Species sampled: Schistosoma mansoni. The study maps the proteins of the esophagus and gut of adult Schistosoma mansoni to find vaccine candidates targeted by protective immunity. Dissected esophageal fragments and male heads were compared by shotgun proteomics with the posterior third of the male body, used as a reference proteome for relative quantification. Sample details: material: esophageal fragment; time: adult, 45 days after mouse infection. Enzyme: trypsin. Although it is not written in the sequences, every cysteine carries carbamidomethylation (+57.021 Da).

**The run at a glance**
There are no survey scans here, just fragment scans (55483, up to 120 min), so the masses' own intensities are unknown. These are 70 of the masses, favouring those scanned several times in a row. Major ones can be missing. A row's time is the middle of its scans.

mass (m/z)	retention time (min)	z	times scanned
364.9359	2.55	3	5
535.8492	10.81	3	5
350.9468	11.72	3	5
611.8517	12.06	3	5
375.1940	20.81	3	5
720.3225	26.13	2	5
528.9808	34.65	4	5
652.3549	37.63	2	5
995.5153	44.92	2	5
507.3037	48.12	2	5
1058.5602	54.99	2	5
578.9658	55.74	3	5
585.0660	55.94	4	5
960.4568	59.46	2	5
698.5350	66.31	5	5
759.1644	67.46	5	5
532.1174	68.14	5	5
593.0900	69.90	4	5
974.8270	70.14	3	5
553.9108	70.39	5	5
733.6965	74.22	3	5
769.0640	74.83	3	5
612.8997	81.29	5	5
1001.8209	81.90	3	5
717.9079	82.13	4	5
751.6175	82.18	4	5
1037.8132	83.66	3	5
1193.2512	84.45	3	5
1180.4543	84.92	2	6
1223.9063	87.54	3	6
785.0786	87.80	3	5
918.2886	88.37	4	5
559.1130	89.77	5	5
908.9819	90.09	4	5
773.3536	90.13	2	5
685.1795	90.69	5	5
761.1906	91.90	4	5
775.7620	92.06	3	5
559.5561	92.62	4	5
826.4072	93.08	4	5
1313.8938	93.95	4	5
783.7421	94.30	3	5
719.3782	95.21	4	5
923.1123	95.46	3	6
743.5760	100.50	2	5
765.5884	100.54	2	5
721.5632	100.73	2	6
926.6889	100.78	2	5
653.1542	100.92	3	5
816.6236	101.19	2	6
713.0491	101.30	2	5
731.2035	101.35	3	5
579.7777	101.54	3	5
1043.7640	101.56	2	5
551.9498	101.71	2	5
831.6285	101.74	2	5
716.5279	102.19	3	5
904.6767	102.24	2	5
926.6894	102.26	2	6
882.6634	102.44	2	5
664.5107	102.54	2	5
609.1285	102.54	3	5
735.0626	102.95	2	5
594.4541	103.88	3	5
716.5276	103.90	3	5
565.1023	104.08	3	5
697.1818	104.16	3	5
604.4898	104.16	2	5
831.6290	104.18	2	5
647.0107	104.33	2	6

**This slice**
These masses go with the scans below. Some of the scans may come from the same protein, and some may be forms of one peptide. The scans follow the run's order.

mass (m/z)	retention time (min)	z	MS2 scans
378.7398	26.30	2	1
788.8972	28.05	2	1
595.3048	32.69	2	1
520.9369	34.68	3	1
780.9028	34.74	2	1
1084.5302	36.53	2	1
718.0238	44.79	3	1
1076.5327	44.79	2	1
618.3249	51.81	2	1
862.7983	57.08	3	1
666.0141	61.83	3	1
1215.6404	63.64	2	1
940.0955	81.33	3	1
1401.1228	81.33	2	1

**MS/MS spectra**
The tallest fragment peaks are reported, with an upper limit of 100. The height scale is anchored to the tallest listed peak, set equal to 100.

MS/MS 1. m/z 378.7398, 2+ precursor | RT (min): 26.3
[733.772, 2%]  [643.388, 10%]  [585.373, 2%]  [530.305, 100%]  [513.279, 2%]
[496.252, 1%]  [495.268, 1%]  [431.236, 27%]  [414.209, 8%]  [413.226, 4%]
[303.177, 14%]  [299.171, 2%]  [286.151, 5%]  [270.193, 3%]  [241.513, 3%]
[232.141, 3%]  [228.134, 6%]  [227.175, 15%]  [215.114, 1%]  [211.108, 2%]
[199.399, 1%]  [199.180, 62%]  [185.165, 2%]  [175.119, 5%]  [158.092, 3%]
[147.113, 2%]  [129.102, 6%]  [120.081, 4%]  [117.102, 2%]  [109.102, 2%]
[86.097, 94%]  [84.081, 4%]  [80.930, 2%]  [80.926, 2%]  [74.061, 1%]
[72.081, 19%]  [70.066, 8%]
Sequence: LIVQAGR
Confidence: 0.99
Fragment matches: imm V (72.081), imm L/I (86.097), y(1)-NH3 (158.092), y(1) (175.119), a(2) (199.180), y(2)-NH3 (215.114), b(2) (227.175), int(VQ) (228.134), y(2) (232.141), y(3)-NH3 (286.151), int(VQA) (299.171), y(3) (303.177), y(4)-H2O (413.226), y(4)-NH3 (414.209), y(4) (431.236), y(5)-NH3 (513.279), y(5) (530.305), y(6) (643.388)

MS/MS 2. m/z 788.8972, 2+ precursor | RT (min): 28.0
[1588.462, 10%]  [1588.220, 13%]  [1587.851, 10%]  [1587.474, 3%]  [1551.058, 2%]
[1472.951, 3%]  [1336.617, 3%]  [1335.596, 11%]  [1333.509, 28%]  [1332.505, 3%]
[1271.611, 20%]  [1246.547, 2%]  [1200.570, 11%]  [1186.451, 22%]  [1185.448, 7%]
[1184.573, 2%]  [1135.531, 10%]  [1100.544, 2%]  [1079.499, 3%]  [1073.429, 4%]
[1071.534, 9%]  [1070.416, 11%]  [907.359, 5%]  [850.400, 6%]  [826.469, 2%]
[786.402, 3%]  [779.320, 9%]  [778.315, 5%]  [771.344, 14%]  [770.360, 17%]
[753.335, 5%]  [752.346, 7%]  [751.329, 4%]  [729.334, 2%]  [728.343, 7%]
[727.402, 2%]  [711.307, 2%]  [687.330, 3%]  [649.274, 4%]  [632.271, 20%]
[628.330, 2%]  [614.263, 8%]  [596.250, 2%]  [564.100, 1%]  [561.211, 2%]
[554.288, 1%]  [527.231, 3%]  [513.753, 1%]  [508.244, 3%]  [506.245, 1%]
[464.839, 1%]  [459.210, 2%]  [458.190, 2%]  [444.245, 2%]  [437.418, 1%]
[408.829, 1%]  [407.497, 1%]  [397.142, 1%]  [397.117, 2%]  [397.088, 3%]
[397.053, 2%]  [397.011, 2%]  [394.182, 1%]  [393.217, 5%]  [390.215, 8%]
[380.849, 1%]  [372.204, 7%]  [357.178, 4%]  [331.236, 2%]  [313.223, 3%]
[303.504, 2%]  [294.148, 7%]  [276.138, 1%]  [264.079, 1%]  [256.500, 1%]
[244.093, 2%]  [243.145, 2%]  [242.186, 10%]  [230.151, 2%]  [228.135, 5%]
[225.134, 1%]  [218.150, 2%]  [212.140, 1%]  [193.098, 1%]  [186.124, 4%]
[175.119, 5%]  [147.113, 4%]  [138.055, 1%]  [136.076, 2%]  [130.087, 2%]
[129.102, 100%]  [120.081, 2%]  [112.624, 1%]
Sequence: LKAEGEVVNEDVM(ox)K
Confidence: 0.90
Fragment matches: y(1)-H2O (129.102), y(1)-NH3 (130.087), y(1) (147.113), y(2)-CH4SO (230.151), b(2) (242.186), y(2)-H2O (276.138), y(2) (294.148), b(3) (313.223), y(3) (393.217), y(4)-CH4SO (444.245), y(4) (508.244), b(6) (628.330), y(6)-CH4SO (687.330), b(7) (727.402), y(6) (751.329), y(7)-CH4SO (786.402), b(8) (826.469), y(7) (850.400), y(10)-CH4SO (1071.534), y(10) (1135.531), b(11) (1184.573), y(11)-CH4SO (1200.570), y(12)-CH4SO (1271.611)
Likely co-fragmented peptide: GGKFDYEEACNER (2+, m/z 787.83): y(1) (175.119), b(3) (243.145), b(4) (390.215), y(5) (649.274), y(6) (778.315), y(7) (907.359), y(8) (1070.416), y(9) (1185.448)

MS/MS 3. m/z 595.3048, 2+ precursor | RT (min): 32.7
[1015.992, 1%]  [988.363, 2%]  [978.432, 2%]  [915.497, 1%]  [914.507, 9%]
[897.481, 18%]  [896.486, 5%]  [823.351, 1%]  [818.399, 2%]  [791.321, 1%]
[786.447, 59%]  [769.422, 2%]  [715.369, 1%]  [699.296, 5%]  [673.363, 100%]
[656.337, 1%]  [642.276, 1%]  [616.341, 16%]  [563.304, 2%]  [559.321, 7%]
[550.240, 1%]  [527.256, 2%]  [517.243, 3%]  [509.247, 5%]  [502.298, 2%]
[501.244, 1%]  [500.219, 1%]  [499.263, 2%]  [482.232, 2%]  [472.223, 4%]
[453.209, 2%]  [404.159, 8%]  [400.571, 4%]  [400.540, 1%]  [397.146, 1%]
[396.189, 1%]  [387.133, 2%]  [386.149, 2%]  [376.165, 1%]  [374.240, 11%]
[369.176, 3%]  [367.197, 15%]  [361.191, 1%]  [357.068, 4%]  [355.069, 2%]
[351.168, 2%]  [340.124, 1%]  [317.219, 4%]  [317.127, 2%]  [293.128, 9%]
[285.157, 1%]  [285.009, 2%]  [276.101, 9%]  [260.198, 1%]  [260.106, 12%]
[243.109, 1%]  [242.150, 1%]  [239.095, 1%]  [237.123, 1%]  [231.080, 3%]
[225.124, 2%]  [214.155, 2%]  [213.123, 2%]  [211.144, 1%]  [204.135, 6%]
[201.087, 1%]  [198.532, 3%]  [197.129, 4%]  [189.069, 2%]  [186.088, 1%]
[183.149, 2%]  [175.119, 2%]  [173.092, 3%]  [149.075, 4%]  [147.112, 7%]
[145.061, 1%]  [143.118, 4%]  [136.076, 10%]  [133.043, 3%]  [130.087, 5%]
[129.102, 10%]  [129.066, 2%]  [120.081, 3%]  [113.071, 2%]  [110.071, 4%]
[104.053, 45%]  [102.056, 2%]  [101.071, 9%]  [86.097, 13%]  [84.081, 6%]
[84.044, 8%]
Sequence: SGMQLGGGQGGLK
Confidence: 0.99
Fragment matches: imm Q-NH3 (84.044), imm K-NH3 (84.081), imm L/I (86.097), imm Q (101.071), imm M (104.053), y(1)-H2O (129.102), y(1)-NH3 (130.087), b(2) (145.061), y(1) (147.112), int(GQ) (186.088), int(GM) (189.069), int(QL-CO) (214.155), int(QL) (242.150), int(GGQ) (243.109), int(MQ) (260.106), y(2) (260.198), b(3) (276.101), int(LGGG) (285.157), int(GMQ) (317.127), y(3) (317.219), y(4) (374.240), a(4) (376.165), b(4)-H2O (386.149), b(4)-NH3 (387.133), b(4) (404.159), b(5)-NH3 (500.219), y(5) (502.298), b(5) (517.243), y(6) (559.321), y(7) (616.341), y(8)-NH3 (656.337), y(8) (673.363), y(9)-NH3 (769.422), y(9) (786.447), y(10)-NH3 (897.481), y(10) (914.507)

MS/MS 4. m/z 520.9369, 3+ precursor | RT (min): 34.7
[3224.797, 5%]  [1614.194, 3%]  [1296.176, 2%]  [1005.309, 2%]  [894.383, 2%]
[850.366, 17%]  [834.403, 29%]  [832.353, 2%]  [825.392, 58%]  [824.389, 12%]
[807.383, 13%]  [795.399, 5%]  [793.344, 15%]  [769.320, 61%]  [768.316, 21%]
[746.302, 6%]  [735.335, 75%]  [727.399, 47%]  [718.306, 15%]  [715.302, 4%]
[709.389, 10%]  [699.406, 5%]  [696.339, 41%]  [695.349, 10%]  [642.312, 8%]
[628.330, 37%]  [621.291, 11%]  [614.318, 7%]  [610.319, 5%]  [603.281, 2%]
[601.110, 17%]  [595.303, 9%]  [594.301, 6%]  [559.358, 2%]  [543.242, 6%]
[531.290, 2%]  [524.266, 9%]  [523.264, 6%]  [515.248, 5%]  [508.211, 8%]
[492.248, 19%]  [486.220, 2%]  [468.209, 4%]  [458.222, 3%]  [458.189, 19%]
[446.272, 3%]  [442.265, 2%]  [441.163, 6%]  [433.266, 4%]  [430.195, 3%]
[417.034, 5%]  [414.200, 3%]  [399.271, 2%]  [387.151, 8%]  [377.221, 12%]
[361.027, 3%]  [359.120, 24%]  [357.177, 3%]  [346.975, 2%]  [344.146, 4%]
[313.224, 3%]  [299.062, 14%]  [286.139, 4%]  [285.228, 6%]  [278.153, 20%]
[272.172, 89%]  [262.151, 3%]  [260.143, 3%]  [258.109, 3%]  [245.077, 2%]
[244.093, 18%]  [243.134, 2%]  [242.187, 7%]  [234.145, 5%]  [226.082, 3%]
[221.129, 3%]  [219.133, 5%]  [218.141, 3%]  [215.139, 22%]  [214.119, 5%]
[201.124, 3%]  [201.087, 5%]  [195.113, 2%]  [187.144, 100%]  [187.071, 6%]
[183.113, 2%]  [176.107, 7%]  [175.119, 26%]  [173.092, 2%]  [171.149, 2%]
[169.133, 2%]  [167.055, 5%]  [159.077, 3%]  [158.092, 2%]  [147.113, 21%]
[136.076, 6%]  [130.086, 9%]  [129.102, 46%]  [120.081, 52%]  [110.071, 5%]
Against scan 2, the neutral mass is about 15.99 Da lighter. The peaks in common include that scan's b(2), b(3), b(6), b(7) and y(1). Moved by the same mass: scan 2's y(2) to 278.153, y(3) to 377.221, y(4) to 492.248, y(6) to 735.335, y(7) to 834.403.
Sequence: LKAEGEVVNEDVMK
Confidence: 0.99
Fragment matches: y(1)-H2O (129.102), y(1)-NH3 (130.086), y(1) (147.113), b(2) (242.187), int(AEG) (258.109), y(2)-H2O (260.143), y(2) (278.153), a(3) (285.228), int(GEV) (286.139), b(3) (313.224), int(EDV) (344.146), int(NED) (359.120), y(3) (377.221), int(AEGE) (387.151), b(4) (442.265), int(VNED) (458.189), y(4) (492.248), y(5)-H2O (603.281), b(6)-H2O (610.319), y(5) (621.291), b(6) (628.330), a(7) (699.406), b(7)-H2O (709.389), y(6)-NH3 (718.306), b(7) (727.399), y(6) (735.335), y(7) (834.403)

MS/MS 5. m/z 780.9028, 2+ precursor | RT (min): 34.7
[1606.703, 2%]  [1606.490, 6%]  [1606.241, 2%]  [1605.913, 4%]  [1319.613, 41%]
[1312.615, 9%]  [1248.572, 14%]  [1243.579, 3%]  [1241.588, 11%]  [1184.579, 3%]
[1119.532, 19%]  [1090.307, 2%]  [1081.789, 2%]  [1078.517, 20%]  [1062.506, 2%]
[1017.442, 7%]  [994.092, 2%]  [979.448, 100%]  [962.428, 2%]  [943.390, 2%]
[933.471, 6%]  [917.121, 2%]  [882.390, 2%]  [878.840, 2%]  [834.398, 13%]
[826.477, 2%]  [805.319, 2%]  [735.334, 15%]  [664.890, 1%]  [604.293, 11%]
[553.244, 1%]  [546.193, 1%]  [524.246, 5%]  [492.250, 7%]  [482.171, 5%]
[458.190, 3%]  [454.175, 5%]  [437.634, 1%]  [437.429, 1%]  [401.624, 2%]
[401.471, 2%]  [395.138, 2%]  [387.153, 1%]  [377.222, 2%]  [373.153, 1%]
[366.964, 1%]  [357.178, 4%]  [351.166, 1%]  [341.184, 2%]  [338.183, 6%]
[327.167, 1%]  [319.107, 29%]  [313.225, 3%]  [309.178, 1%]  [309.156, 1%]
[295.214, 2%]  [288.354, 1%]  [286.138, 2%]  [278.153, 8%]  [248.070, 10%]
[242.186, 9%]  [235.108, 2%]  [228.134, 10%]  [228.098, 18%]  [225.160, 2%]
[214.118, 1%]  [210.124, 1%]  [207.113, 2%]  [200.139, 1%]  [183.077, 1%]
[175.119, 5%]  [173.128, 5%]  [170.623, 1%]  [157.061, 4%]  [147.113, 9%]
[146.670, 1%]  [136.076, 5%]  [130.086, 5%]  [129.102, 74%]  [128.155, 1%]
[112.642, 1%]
Same neutral mass as scan 4, in a different charge state and at about the same time. Shared peaks include scan 4's b(2), b(3), y(1), y(2), y(3), y(4), y(6) and y(7).
Sequence: LKAEGEVVNEDVMK
Confidence: 0.99
Fragment matches: y(1)-H2O (129.102), y(1)-NH3 (130.086), y(1) (147.113), b(2)-NH3 (225.160), b(2) (242.186), y(2) (278.153), int(GEV) (286.138), b(3)-H2O (295.214), b(3) (313.225), y(3) (377.222), int(AEGE) (387.153), int(VNED) (458.190), y(4) (492.250), y(6) (735.334), b(8) (826.477), y(7) (834.398), y(8) (933.471), y(9) (1062.506), y(10) (1119.532), b(11) (1184.579), y(11) (1248.572), y(12) (1319.613)

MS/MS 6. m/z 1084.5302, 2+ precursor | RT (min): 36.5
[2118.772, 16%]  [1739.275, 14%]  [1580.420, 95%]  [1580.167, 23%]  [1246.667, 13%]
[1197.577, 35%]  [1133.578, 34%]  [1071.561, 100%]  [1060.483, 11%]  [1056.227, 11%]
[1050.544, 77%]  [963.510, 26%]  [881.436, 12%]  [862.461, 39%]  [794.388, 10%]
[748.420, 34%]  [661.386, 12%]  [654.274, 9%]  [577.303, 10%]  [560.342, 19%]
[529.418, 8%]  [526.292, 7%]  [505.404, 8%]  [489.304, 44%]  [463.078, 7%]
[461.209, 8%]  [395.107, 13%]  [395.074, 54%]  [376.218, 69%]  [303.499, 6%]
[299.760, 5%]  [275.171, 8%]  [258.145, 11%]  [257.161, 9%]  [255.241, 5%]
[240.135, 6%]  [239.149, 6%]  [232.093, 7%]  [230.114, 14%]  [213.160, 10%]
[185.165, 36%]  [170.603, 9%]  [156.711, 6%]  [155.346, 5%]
Sequence: LVSGSGGADNLM(ox)STNSTALTQK
Confidence: 0.99
Fragment matches: a(2) (185.165), b(2) (213.160), int(TQ) (230.114), int(SGS) (232.093), y(2)-H2O (257.161), y(2)-NH3 (258.145), y(2) (275.171), y(3) (376.218), y(4) (489.304), y(5) (560.342), y(6) (661.386), y(7) (748.420), y(8) (862.461), y(9) (963.510), y(10) (1050.544), y(11)-CH4SO (1133.578), y(11) (1197.577), y(12)-CH4SO (1246.667)

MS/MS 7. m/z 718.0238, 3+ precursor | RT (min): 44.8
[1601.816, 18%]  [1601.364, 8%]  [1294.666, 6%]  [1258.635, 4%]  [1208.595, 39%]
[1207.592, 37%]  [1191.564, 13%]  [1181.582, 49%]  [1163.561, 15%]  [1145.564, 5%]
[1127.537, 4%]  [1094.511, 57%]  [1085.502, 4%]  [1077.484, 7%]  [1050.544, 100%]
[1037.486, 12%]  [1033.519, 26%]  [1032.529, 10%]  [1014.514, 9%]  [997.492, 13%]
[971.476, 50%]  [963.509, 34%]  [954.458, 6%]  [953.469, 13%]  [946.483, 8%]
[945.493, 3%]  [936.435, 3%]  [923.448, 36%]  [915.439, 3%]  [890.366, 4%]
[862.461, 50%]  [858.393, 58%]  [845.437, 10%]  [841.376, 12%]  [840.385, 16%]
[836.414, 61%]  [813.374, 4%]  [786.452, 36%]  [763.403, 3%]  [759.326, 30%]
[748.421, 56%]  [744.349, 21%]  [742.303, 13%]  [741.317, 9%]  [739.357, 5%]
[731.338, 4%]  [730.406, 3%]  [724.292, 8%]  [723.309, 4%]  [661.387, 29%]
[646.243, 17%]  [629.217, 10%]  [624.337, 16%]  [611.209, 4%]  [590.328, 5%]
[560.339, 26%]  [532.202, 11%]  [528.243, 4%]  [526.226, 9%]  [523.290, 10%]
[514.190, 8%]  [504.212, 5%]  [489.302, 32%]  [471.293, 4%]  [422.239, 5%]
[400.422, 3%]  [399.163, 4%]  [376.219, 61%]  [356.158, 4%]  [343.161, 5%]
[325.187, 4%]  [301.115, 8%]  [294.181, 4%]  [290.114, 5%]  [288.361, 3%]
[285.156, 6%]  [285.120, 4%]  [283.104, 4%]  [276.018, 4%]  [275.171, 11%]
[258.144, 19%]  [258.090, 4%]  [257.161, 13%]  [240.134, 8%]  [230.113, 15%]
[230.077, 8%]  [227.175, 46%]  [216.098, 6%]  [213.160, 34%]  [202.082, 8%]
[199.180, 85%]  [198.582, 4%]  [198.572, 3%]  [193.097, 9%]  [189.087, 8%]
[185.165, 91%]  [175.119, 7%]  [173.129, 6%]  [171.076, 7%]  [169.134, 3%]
Against scan 6, this peptide measures about 16.00 Da lighter. Recurring here: that scan's y(3), y(4), y(5), y(6), y(7), y(8), y(9) and y(10). Shifted by that mass: scan 6's y(11) to 1181.582.
Sequence: LVSGSGGADNLMSTNSTALTQK
Confidence: 0.99
Fragment matches: int(ST-H2O) (171.076), a(2) (185.165), int(ST) (189.087), int(NS) (202.082), b(2) (213.160), int(TN) (216.098), int(DN) (230.077), int(TQ) (230.113), y(2)-H2O (257.161), y(2)-NH3 (258.144), y(2) (275.171), int(ADN) (301.115), int(DNL) (343.161), y(3) (376.219), y(4)-H2O (471.293), y(4) (489.302), y(5) (560.339), y(6) (661.387), y(7)-H2O (730.406), b(9) (744.349), y(7) (748.421), b(10)-H2O (840.385), y(8)-NH3 (845.437), b(10) (858.393), y(8) (862.461), y(9)-H2O (945.493), y(9)-NH3 (946.483), b(11)-H2O (953.469), b(11)-NH3 (954.458), y(9) (963.509), b(11) (971.476), y(10)-H2O (1032.529), y(10)-NH3 (1033.519), y(10) (1050.544), y(11)-H2O (1163.561), y(11) (1181.582), y(12) (1294.666)

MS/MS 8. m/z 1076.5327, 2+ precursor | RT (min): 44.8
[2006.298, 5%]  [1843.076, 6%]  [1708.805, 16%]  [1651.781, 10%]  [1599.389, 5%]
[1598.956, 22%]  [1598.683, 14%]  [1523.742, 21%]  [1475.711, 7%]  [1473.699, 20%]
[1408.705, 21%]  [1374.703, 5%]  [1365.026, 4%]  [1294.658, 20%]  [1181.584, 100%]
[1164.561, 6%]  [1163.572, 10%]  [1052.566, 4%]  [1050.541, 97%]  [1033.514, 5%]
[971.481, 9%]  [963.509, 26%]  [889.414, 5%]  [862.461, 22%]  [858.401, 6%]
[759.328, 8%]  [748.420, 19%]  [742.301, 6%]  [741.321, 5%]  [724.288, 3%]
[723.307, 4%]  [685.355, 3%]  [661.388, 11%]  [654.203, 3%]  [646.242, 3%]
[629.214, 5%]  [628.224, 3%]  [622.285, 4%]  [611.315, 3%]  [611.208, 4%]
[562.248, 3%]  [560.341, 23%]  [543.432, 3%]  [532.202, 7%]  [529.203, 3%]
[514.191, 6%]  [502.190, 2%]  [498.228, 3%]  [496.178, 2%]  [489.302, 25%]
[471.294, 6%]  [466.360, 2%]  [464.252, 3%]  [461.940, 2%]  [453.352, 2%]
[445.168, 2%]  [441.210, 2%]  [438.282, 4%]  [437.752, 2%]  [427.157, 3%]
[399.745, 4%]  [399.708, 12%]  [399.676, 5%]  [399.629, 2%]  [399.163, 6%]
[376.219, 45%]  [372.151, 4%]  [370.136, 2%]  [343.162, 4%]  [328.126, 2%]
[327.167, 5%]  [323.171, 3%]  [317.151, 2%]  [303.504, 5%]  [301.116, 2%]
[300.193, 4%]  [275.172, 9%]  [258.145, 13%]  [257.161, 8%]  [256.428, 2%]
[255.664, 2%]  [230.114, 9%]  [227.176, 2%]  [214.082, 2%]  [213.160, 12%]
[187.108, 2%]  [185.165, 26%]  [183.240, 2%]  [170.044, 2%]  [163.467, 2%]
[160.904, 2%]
Same neutral mass as scan 7, in a different charge state and at about the same time. Shared peaks include that scan's y(5), y(6), y(7), y(8), y(9), y(10), y(11) and y(12).
Sequence: LVSGSGGADNLMSTNSTALTQK
Confidence: 0.99
Fragment matches: a(2) (185.165), int(VS) (187.108), b(2) (213.160), int(TQ) (230.114), y(2)-H2O (257.161), y(2)-NH3 (258.145), y(2) (275.172), b(3) (300.193), int(ADN) (301.116), int(DNL) (343.162), y(3) (376.219), y(4)-H2O (471.294), y(4) (489.302), y(5) (560.341), b(8)-H2O (611.315), y(6) (661.388), y(7) (748.420), b(10) (858.401), y(8) (862.461), y(18)-H2O^2 (889.414), y(9) (963.509), b(11) (971.481), y(10)-NH3 (1033.514), y(10) (1050.541), y(11)-H2O (1163.572), y(11)-NH3 (1164.561), y(11) (1181.584), y(12) (1294.658), y(13) (1408.705), y(14) (1523.742), y(16) (1651.781), y(17) (1708.805)

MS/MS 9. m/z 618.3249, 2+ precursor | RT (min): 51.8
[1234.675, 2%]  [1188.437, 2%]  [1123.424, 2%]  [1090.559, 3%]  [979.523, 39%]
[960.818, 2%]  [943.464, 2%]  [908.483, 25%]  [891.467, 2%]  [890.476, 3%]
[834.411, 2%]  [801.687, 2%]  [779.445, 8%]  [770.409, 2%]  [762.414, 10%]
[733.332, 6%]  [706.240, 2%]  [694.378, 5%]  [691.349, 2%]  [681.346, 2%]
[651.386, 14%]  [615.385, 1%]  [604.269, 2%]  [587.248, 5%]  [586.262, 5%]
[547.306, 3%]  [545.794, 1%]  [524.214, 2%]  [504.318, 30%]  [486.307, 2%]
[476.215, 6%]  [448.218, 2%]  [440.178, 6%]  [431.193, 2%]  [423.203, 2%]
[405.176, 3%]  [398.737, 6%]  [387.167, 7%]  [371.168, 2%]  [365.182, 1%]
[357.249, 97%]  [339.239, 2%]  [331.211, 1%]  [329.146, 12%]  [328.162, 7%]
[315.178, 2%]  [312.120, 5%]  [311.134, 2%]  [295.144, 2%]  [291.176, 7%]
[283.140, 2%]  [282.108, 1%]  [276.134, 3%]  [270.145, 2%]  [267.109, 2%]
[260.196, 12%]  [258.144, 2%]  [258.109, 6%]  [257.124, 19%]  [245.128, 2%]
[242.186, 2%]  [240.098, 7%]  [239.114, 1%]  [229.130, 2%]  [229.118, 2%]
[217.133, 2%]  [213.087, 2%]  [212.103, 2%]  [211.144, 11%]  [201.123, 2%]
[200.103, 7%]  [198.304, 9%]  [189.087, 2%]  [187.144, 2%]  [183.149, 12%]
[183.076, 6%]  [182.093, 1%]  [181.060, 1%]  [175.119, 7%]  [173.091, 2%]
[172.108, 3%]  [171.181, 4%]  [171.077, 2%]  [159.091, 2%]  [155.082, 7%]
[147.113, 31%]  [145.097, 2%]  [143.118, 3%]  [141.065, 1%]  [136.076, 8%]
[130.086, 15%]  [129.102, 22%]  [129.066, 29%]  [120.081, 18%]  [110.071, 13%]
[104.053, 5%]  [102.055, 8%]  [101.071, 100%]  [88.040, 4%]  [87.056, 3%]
Sequence: GAQAEQFFPLK
Confidence: 0.99
Fragment matches: a(2) (101.071), imm E (102.055), imm F (120.081), b(2) (129.066), y(1)-H2O (129.102), y(1)-NH3 (130.086), y(1) (147.113), int(AQ-CO) (172.108), int(PL-CO) (183.149), int(AQ) (200.103), int(PL) (211.144), int(FP-CO) (217.133), a(3) (229.130), b(3)-H2O (239.114), b(3)-NH3 (240.098), y(2)-H2O (242.186), int(FP) (245.128), b(3) (257.124), int(EQ) (258.109), y(2) (260.196), int(QF) (276.134), int(FF) (295.144), b(4)-NH3 (311.134), b(4) (328.162), int(QAE) (329.146), y(3)-H2O (339.239), y(3) (357.249), int(EQF-H2O) (387.167), int(EQF) (405.176), int(QFF) (423.203), b(5)-NH3 (440.178), int(AEQF) (476.215), y(4)-H2O (486.307), y(4) (504.318), y(5) (651.386), y(6)-NH3 (762.414), y(6) (779.445), y(7)-H2O (890.476), y(7)-NH3 (891.467), y(7) (908.483), y(8) (979.523), y(9)-NH3 (1090.559)

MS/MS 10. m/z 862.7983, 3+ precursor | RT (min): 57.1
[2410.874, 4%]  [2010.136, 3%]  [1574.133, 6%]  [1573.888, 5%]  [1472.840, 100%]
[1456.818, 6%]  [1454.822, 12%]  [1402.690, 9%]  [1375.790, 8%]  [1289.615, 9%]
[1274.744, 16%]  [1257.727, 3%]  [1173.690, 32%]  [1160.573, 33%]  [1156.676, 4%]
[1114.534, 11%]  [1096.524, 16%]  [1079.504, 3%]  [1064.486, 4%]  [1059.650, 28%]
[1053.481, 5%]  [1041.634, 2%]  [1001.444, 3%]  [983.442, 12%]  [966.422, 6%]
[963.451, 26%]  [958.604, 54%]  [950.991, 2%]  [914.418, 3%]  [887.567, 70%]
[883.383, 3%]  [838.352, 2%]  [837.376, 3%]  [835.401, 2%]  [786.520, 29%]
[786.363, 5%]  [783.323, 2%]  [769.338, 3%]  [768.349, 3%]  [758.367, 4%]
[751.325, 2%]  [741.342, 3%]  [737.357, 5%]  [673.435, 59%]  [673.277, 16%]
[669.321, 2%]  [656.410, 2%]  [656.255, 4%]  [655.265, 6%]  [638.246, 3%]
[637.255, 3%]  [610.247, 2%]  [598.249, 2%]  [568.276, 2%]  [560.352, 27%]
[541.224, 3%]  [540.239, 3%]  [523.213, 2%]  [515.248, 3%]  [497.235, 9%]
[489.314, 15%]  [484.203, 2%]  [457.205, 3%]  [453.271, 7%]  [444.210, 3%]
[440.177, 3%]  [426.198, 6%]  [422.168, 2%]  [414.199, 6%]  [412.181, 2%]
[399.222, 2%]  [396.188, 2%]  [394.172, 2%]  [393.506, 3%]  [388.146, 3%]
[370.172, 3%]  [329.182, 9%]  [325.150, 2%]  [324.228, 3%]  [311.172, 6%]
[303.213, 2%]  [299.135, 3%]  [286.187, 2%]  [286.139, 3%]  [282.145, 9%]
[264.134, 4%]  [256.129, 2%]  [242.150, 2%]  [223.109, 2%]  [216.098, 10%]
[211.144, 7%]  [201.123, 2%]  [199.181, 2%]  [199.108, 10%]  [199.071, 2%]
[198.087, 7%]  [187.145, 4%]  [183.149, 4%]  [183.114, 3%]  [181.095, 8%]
Sequence: LGDGNTDIQSLPTTNTATILASVKR
Confidence: 0.99
Fragment matches: int(SL-H2O) (183.114), int(LP-CO) (183.149), int(NT-H2O) (198.087), int(PT) (199.108), int(SL) (201.123), int(LP) (211.144), int(NT) (216.098), int(IQ) (242.150), b(3) (286.139), y(2)-NH3 (286.187), y(2) (303.213), int(IQS-H2O) (311.172), b(4)-H2O (325.150), int(IQS) (329.182), int(DGNT) (388.146), int(SLPT) (399.222), int(PTTN) (414.199), b(5)-NH3 (440.177), int(NTDI) (444.210), b(5) (457.205), y(4) (489.314), int(PTTNT) (515.248), b(6)-H2O (540.239), b(6)-NH3 (541.224), y(5) (560.352), b(7)-H2O (655.265), b(7)-NH3 (656.255), y(6)-NH3 (656.410), b(7) (673.277), y(6) (673.435), a(8) (758.367), b(8)-H2O (768.349), b(8)-NH3 (769.338), b(8) (786.363), y(7) (786.520), y(8) (887.567), b(9) (914.418), y(9) (958.604), b(10)-H2O (983.442), b(10) (1001.444), y(10)-H2O (1041.634), y(10) (1059.650), b(11)-H2O (1096.524), b(11) (1114.534), y(11)-NH3 (1156.676), y(11) (1173.690), y(12) (1274.744), y(13) (1375.790), y(14)-H2O (1454.822), y(14) (1472.840)

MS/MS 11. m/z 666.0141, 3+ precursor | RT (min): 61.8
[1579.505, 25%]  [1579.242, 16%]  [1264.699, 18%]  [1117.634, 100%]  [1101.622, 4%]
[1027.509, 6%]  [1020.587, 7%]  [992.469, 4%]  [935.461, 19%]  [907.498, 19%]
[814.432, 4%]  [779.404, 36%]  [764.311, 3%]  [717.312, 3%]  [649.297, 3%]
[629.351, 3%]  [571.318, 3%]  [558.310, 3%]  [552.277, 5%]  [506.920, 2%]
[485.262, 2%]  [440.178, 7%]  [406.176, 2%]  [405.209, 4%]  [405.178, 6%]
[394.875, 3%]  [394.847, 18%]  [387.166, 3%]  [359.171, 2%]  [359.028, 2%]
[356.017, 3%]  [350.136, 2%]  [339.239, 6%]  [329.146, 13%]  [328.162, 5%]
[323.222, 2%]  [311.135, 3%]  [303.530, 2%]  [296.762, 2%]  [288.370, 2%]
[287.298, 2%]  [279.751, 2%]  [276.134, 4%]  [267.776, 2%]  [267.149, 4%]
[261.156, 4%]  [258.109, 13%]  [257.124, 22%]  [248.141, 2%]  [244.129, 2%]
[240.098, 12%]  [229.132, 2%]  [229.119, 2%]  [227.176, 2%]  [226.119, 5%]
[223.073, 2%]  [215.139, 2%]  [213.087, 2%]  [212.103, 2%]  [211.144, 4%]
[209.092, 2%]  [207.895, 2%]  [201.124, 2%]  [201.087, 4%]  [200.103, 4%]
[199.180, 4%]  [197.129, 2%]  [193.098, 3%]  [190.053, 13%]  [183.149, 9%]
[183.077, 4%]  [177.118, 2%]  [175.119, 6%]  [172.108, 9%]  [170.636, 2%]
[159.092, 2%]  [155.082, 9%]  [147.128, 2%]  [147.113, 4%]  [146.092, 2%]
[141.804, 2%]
Against scan 9, this peptide measures about 760.39 Da heavier. Shared peaks include that scan's b(3), b(4) and y(1). Shifted by that mass: scan 9's y(2) to 1020.587 (y(9) here), y(3) to 1117.634 (y(10) here), y(4) to 1264.699 (y(11) here).
Sequence: GAQAEQFFPLKLNFGSNK
Confidence: 0.99
Fragment matches: y(1) (147.113), int(AQ-CO) (172.108), int(AE-H2O) (183.077), int(PL-CO) (183.149), int(AQ) (200.103), int(AE) (201.087), int(PL) (211.144), a(3) (229.132), b(3)-NH3 (240.098), y(2)-NH3 (244.129), int(QF-CO) (248.141), b(3) (257.124), int(EQ) (258.109), y(2) (261.156), int(QF) (276.134), b(4)-NH3 (311.135), b(4) (328.162), int(QAE) (329.146), int(PLK) (339.239), int(EQF-H2O) (387.166), int(EQF) (405.178), y(4) (405.209), b(5)-NH3 (440.178), y(5) (552.277), y(6)-NH3 (649.297), y(7) (779.404), y(8) (907.498), y(9) (1020.587), y(10) (1117.634), y(11) (1264.699)

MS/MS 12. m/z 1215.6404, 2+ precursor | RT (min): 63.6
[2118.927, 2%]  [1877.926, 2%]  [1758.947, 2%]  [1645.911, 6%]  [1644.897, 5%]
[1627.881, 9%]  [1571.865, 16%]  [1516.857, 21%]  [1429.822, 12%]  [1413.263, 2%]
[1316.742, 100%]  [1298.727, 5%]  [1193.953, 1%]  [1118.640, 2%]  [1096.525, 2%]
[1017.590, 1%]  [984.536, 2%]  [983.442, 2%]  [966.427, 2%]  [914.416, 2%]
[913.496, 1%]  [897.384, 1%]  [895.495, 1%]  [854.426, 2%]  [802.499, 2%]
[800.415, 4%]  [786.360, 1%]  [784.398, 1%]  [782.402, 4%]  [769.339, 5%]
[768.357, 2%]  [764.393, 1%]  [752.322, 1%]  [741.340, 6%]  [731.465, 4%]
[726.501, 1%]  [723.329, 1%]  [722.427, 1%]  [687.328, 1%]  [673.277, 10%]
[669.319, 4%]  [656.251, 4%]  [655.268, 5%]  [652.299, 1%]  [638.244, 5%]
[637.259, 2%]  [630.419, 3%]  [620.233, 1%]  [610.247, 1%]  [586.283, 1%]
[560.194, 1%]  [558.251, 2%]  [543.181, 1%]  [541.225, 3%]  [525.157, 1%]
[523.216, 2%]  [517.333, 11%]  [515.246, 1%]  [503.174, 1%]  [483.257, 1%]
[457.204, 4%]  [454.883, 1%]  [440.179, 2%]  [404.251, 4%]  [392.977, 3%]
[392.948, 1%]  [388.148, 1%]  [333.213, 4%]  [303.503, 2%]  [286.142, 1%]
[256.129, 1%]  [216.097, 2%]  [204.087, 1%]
Compared with scan 10, this peptide measures about 156.11 Da lighter. Shared peaks include scan 10's b(3), b(5), b(7), b(8) and b(9). Moved by the same mass: that scan's y(4) to 333.213 (y(3) here), y(5) to 404.251 (y(4) here), y(6) to 517.333 (y(5) here), y(7) to 630.419 (y(6) here), y(8) to 731.465 (y(7) here).
Sequence: LGDGNTDIQSLPTTNTATILASVK
Confidence: 0.99
Fragment matches: int(NT) (216.097), b(3) (286.142), y(3) (333.213), int(DGNT) (388.148), y(4) (404.251), b(5)-NH3 (440.179), b(5) (457.204), int(PTTNT) (515.246), y(5) (517.333), b(6)-NH3 (541.225), b(6) (558.251), int(PTTNTA) (586.283), y(6) (630.419), b(7)-H2O (655.268), b(7)-NH3 (656.251), b(7) (673.277), y(7) (731.465), b(8)-H2O (768.357), b(8)-NH3 (769.339), b(8) (786.360), y(8) (802.499), b(9)-NH3 (897.384), b(9) (914.416), b(10)-H2O (983.442), y(10) (1017.590), b(11)-H2O (1096.525), y(11) (1118.640), y(13)-H2O (1298.727), y(13) (1316.742), y(14) (1429.822), y(15) (1516.857), y(16)-NH3 (1627.881), y(16) (1644.897), y(16) isotope (1645.911)

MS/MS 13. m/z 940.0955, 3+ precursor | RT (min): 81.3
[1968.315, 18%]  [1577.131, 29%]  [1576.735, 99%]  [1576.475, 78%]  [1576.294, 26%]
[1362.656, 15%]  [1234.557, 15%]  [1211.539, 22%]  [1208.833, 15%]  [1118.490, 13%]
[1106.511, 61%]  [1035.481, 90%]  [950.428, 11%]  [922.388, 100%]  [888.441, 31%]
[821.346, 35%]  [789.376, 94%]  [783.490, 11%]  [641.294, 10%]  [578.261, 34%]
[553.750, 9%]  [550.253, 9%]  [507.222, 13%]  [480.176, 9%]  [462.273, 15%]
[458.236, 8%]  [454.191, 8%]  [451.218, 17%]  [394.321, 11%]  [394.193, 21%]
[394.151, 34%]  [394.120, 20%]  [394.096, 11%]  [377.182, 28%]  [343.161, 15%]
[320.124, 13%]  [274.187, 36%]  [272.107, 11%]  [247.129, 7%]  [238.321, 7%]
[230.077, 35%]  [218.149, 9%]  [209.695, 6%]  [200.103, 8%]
Sequence: DGGLESMELQGTM(ox)FAQAITNEACEAK via the M+1 peak
Confidence: 0.55
Other candidates: DGGLESM(ox)ELQGTMFAQAITNEACEAK via the M+1 peak (confidence 0.35)
The peaks do not settle the modification site.
Fragment matches for the leading candidate: y(2) (218.149), b(3) (230.077), b(4) (343.161), b(5)-H2O (454.191), y(4) (507.222), y(10)^2 (553.750), y(5) (578.261), y(7) (821.346), y(8) (922.388), y(9) (1035.481), y(10) (1106.511), y(11) (1234.557)

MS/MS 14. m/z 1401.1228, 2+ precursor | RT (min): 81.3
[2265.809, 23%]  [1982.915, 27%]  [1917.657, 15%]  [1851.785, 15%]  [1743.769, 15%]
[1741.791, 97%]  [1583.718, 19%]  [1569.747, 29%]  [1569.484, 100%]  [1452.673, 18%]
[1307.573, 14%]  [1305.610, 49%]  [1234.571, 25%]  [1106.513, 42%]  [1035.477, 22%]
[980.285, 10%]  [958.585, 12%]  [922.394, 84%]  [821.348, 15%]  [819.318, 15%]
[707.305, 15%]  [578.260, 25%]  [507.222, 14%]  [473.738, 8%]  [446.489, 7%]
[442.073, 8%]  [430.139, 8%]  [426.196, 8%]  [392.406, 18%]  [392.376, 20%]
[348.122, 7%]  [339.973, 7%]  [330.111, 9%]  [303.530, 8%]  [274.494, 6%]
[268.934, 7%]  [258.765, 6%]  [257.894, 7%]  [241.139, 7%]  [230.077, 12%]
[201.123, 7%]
Sequence: DGGLESMELQGTMFAQAITNEACEAK
Confidence: 0.99
Fragment matches: y(2)-NH3 (201.123), b(3) (230.077), int(ESM-H2O) (330.111), int(ESM) (348.122), y(4) (507.222), y(5) (578.260), y(6) (707.305), b(8) (819.318), y(7) (821.348), y(8) (922.394), y(9) (1035.477), y(10) (1106.513), y(11) (1234.571), y(12) (1305.610), y(13) (1452.673), y(14) (1583.718), y(16) (1741.791), y(18) (1982.915)

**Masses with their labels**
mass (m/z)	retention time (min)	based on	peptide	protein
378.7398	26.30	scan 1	LIVQAGR	Coatomer subunit delta (A0A5K4F7M2)
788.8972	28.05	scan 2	LKAEGEVVNEDVM(ox)K	Coatomer subunit delta (A0A5K4F7M2)
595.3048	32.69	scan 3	SGMQLGGGQGGLK	Coatomer subunit delta (A0A5K4F7M2)
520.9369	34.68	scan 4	LKAEGEVVNEDVMK	Coatomer subunit delta (A0A5K4F7M2)
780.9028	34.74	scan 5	LKAEGEVVNEDVMK	Coatomer subunit delta (A0A5K4F7M2)
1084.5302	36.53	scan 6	LVSGSGGADNLM(ox)STNSTALTQK	Coatomer subunit delta (A0A5K4F7M2)
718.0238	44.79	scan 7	LVSGSGGADNLMSTNSTALTQK	Coatomer subunit delta (A0A5K4F7M2)
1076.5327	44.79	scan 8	LVSGSGGADNLMSTNSTALTQK	Coatomer subunit delta (A0A5K4F7M2)
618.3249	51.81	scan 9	GAQAEQFFPLK	Coatomer subunit delta (A0A5K4F7M2)
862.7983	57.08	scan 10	LGDGNTDIQSLPTTNTATILASVKR	Coatomer subunit delta (A0A5K4F7M2)
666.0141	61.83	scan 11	GAQAEQFFPLKLNFGSNK	Coatomer subunit delta (A0A5K4F7M2)
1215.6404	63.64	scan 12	LGDGNTDIQSLPTTNTATILASVK	Coatomer subunit delta (A0A5K4F7M2)
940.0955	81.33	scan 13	DGGLESMELQGTM(ox)FAQAITNEACEAK via the M+1 peak (site uncertain)	Coatomer subunit delta (A0A5K4F7M2)
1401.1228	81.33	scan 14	DGGLESMELQGTMFAQAITNEACEAK	Coatomer subunit delta (A0A5K4F7M2)

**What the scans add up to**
- Scans 1, 2, 3, 4, 5, 6, 7, 8, 9, 10, 11, 12, 13 and 14: 9 peptides of Coatomer subunit delta (A0A5K4F7M2). These scans cover residues 213-250, 259-294, 310-342 and 499-516 of its 551 residues.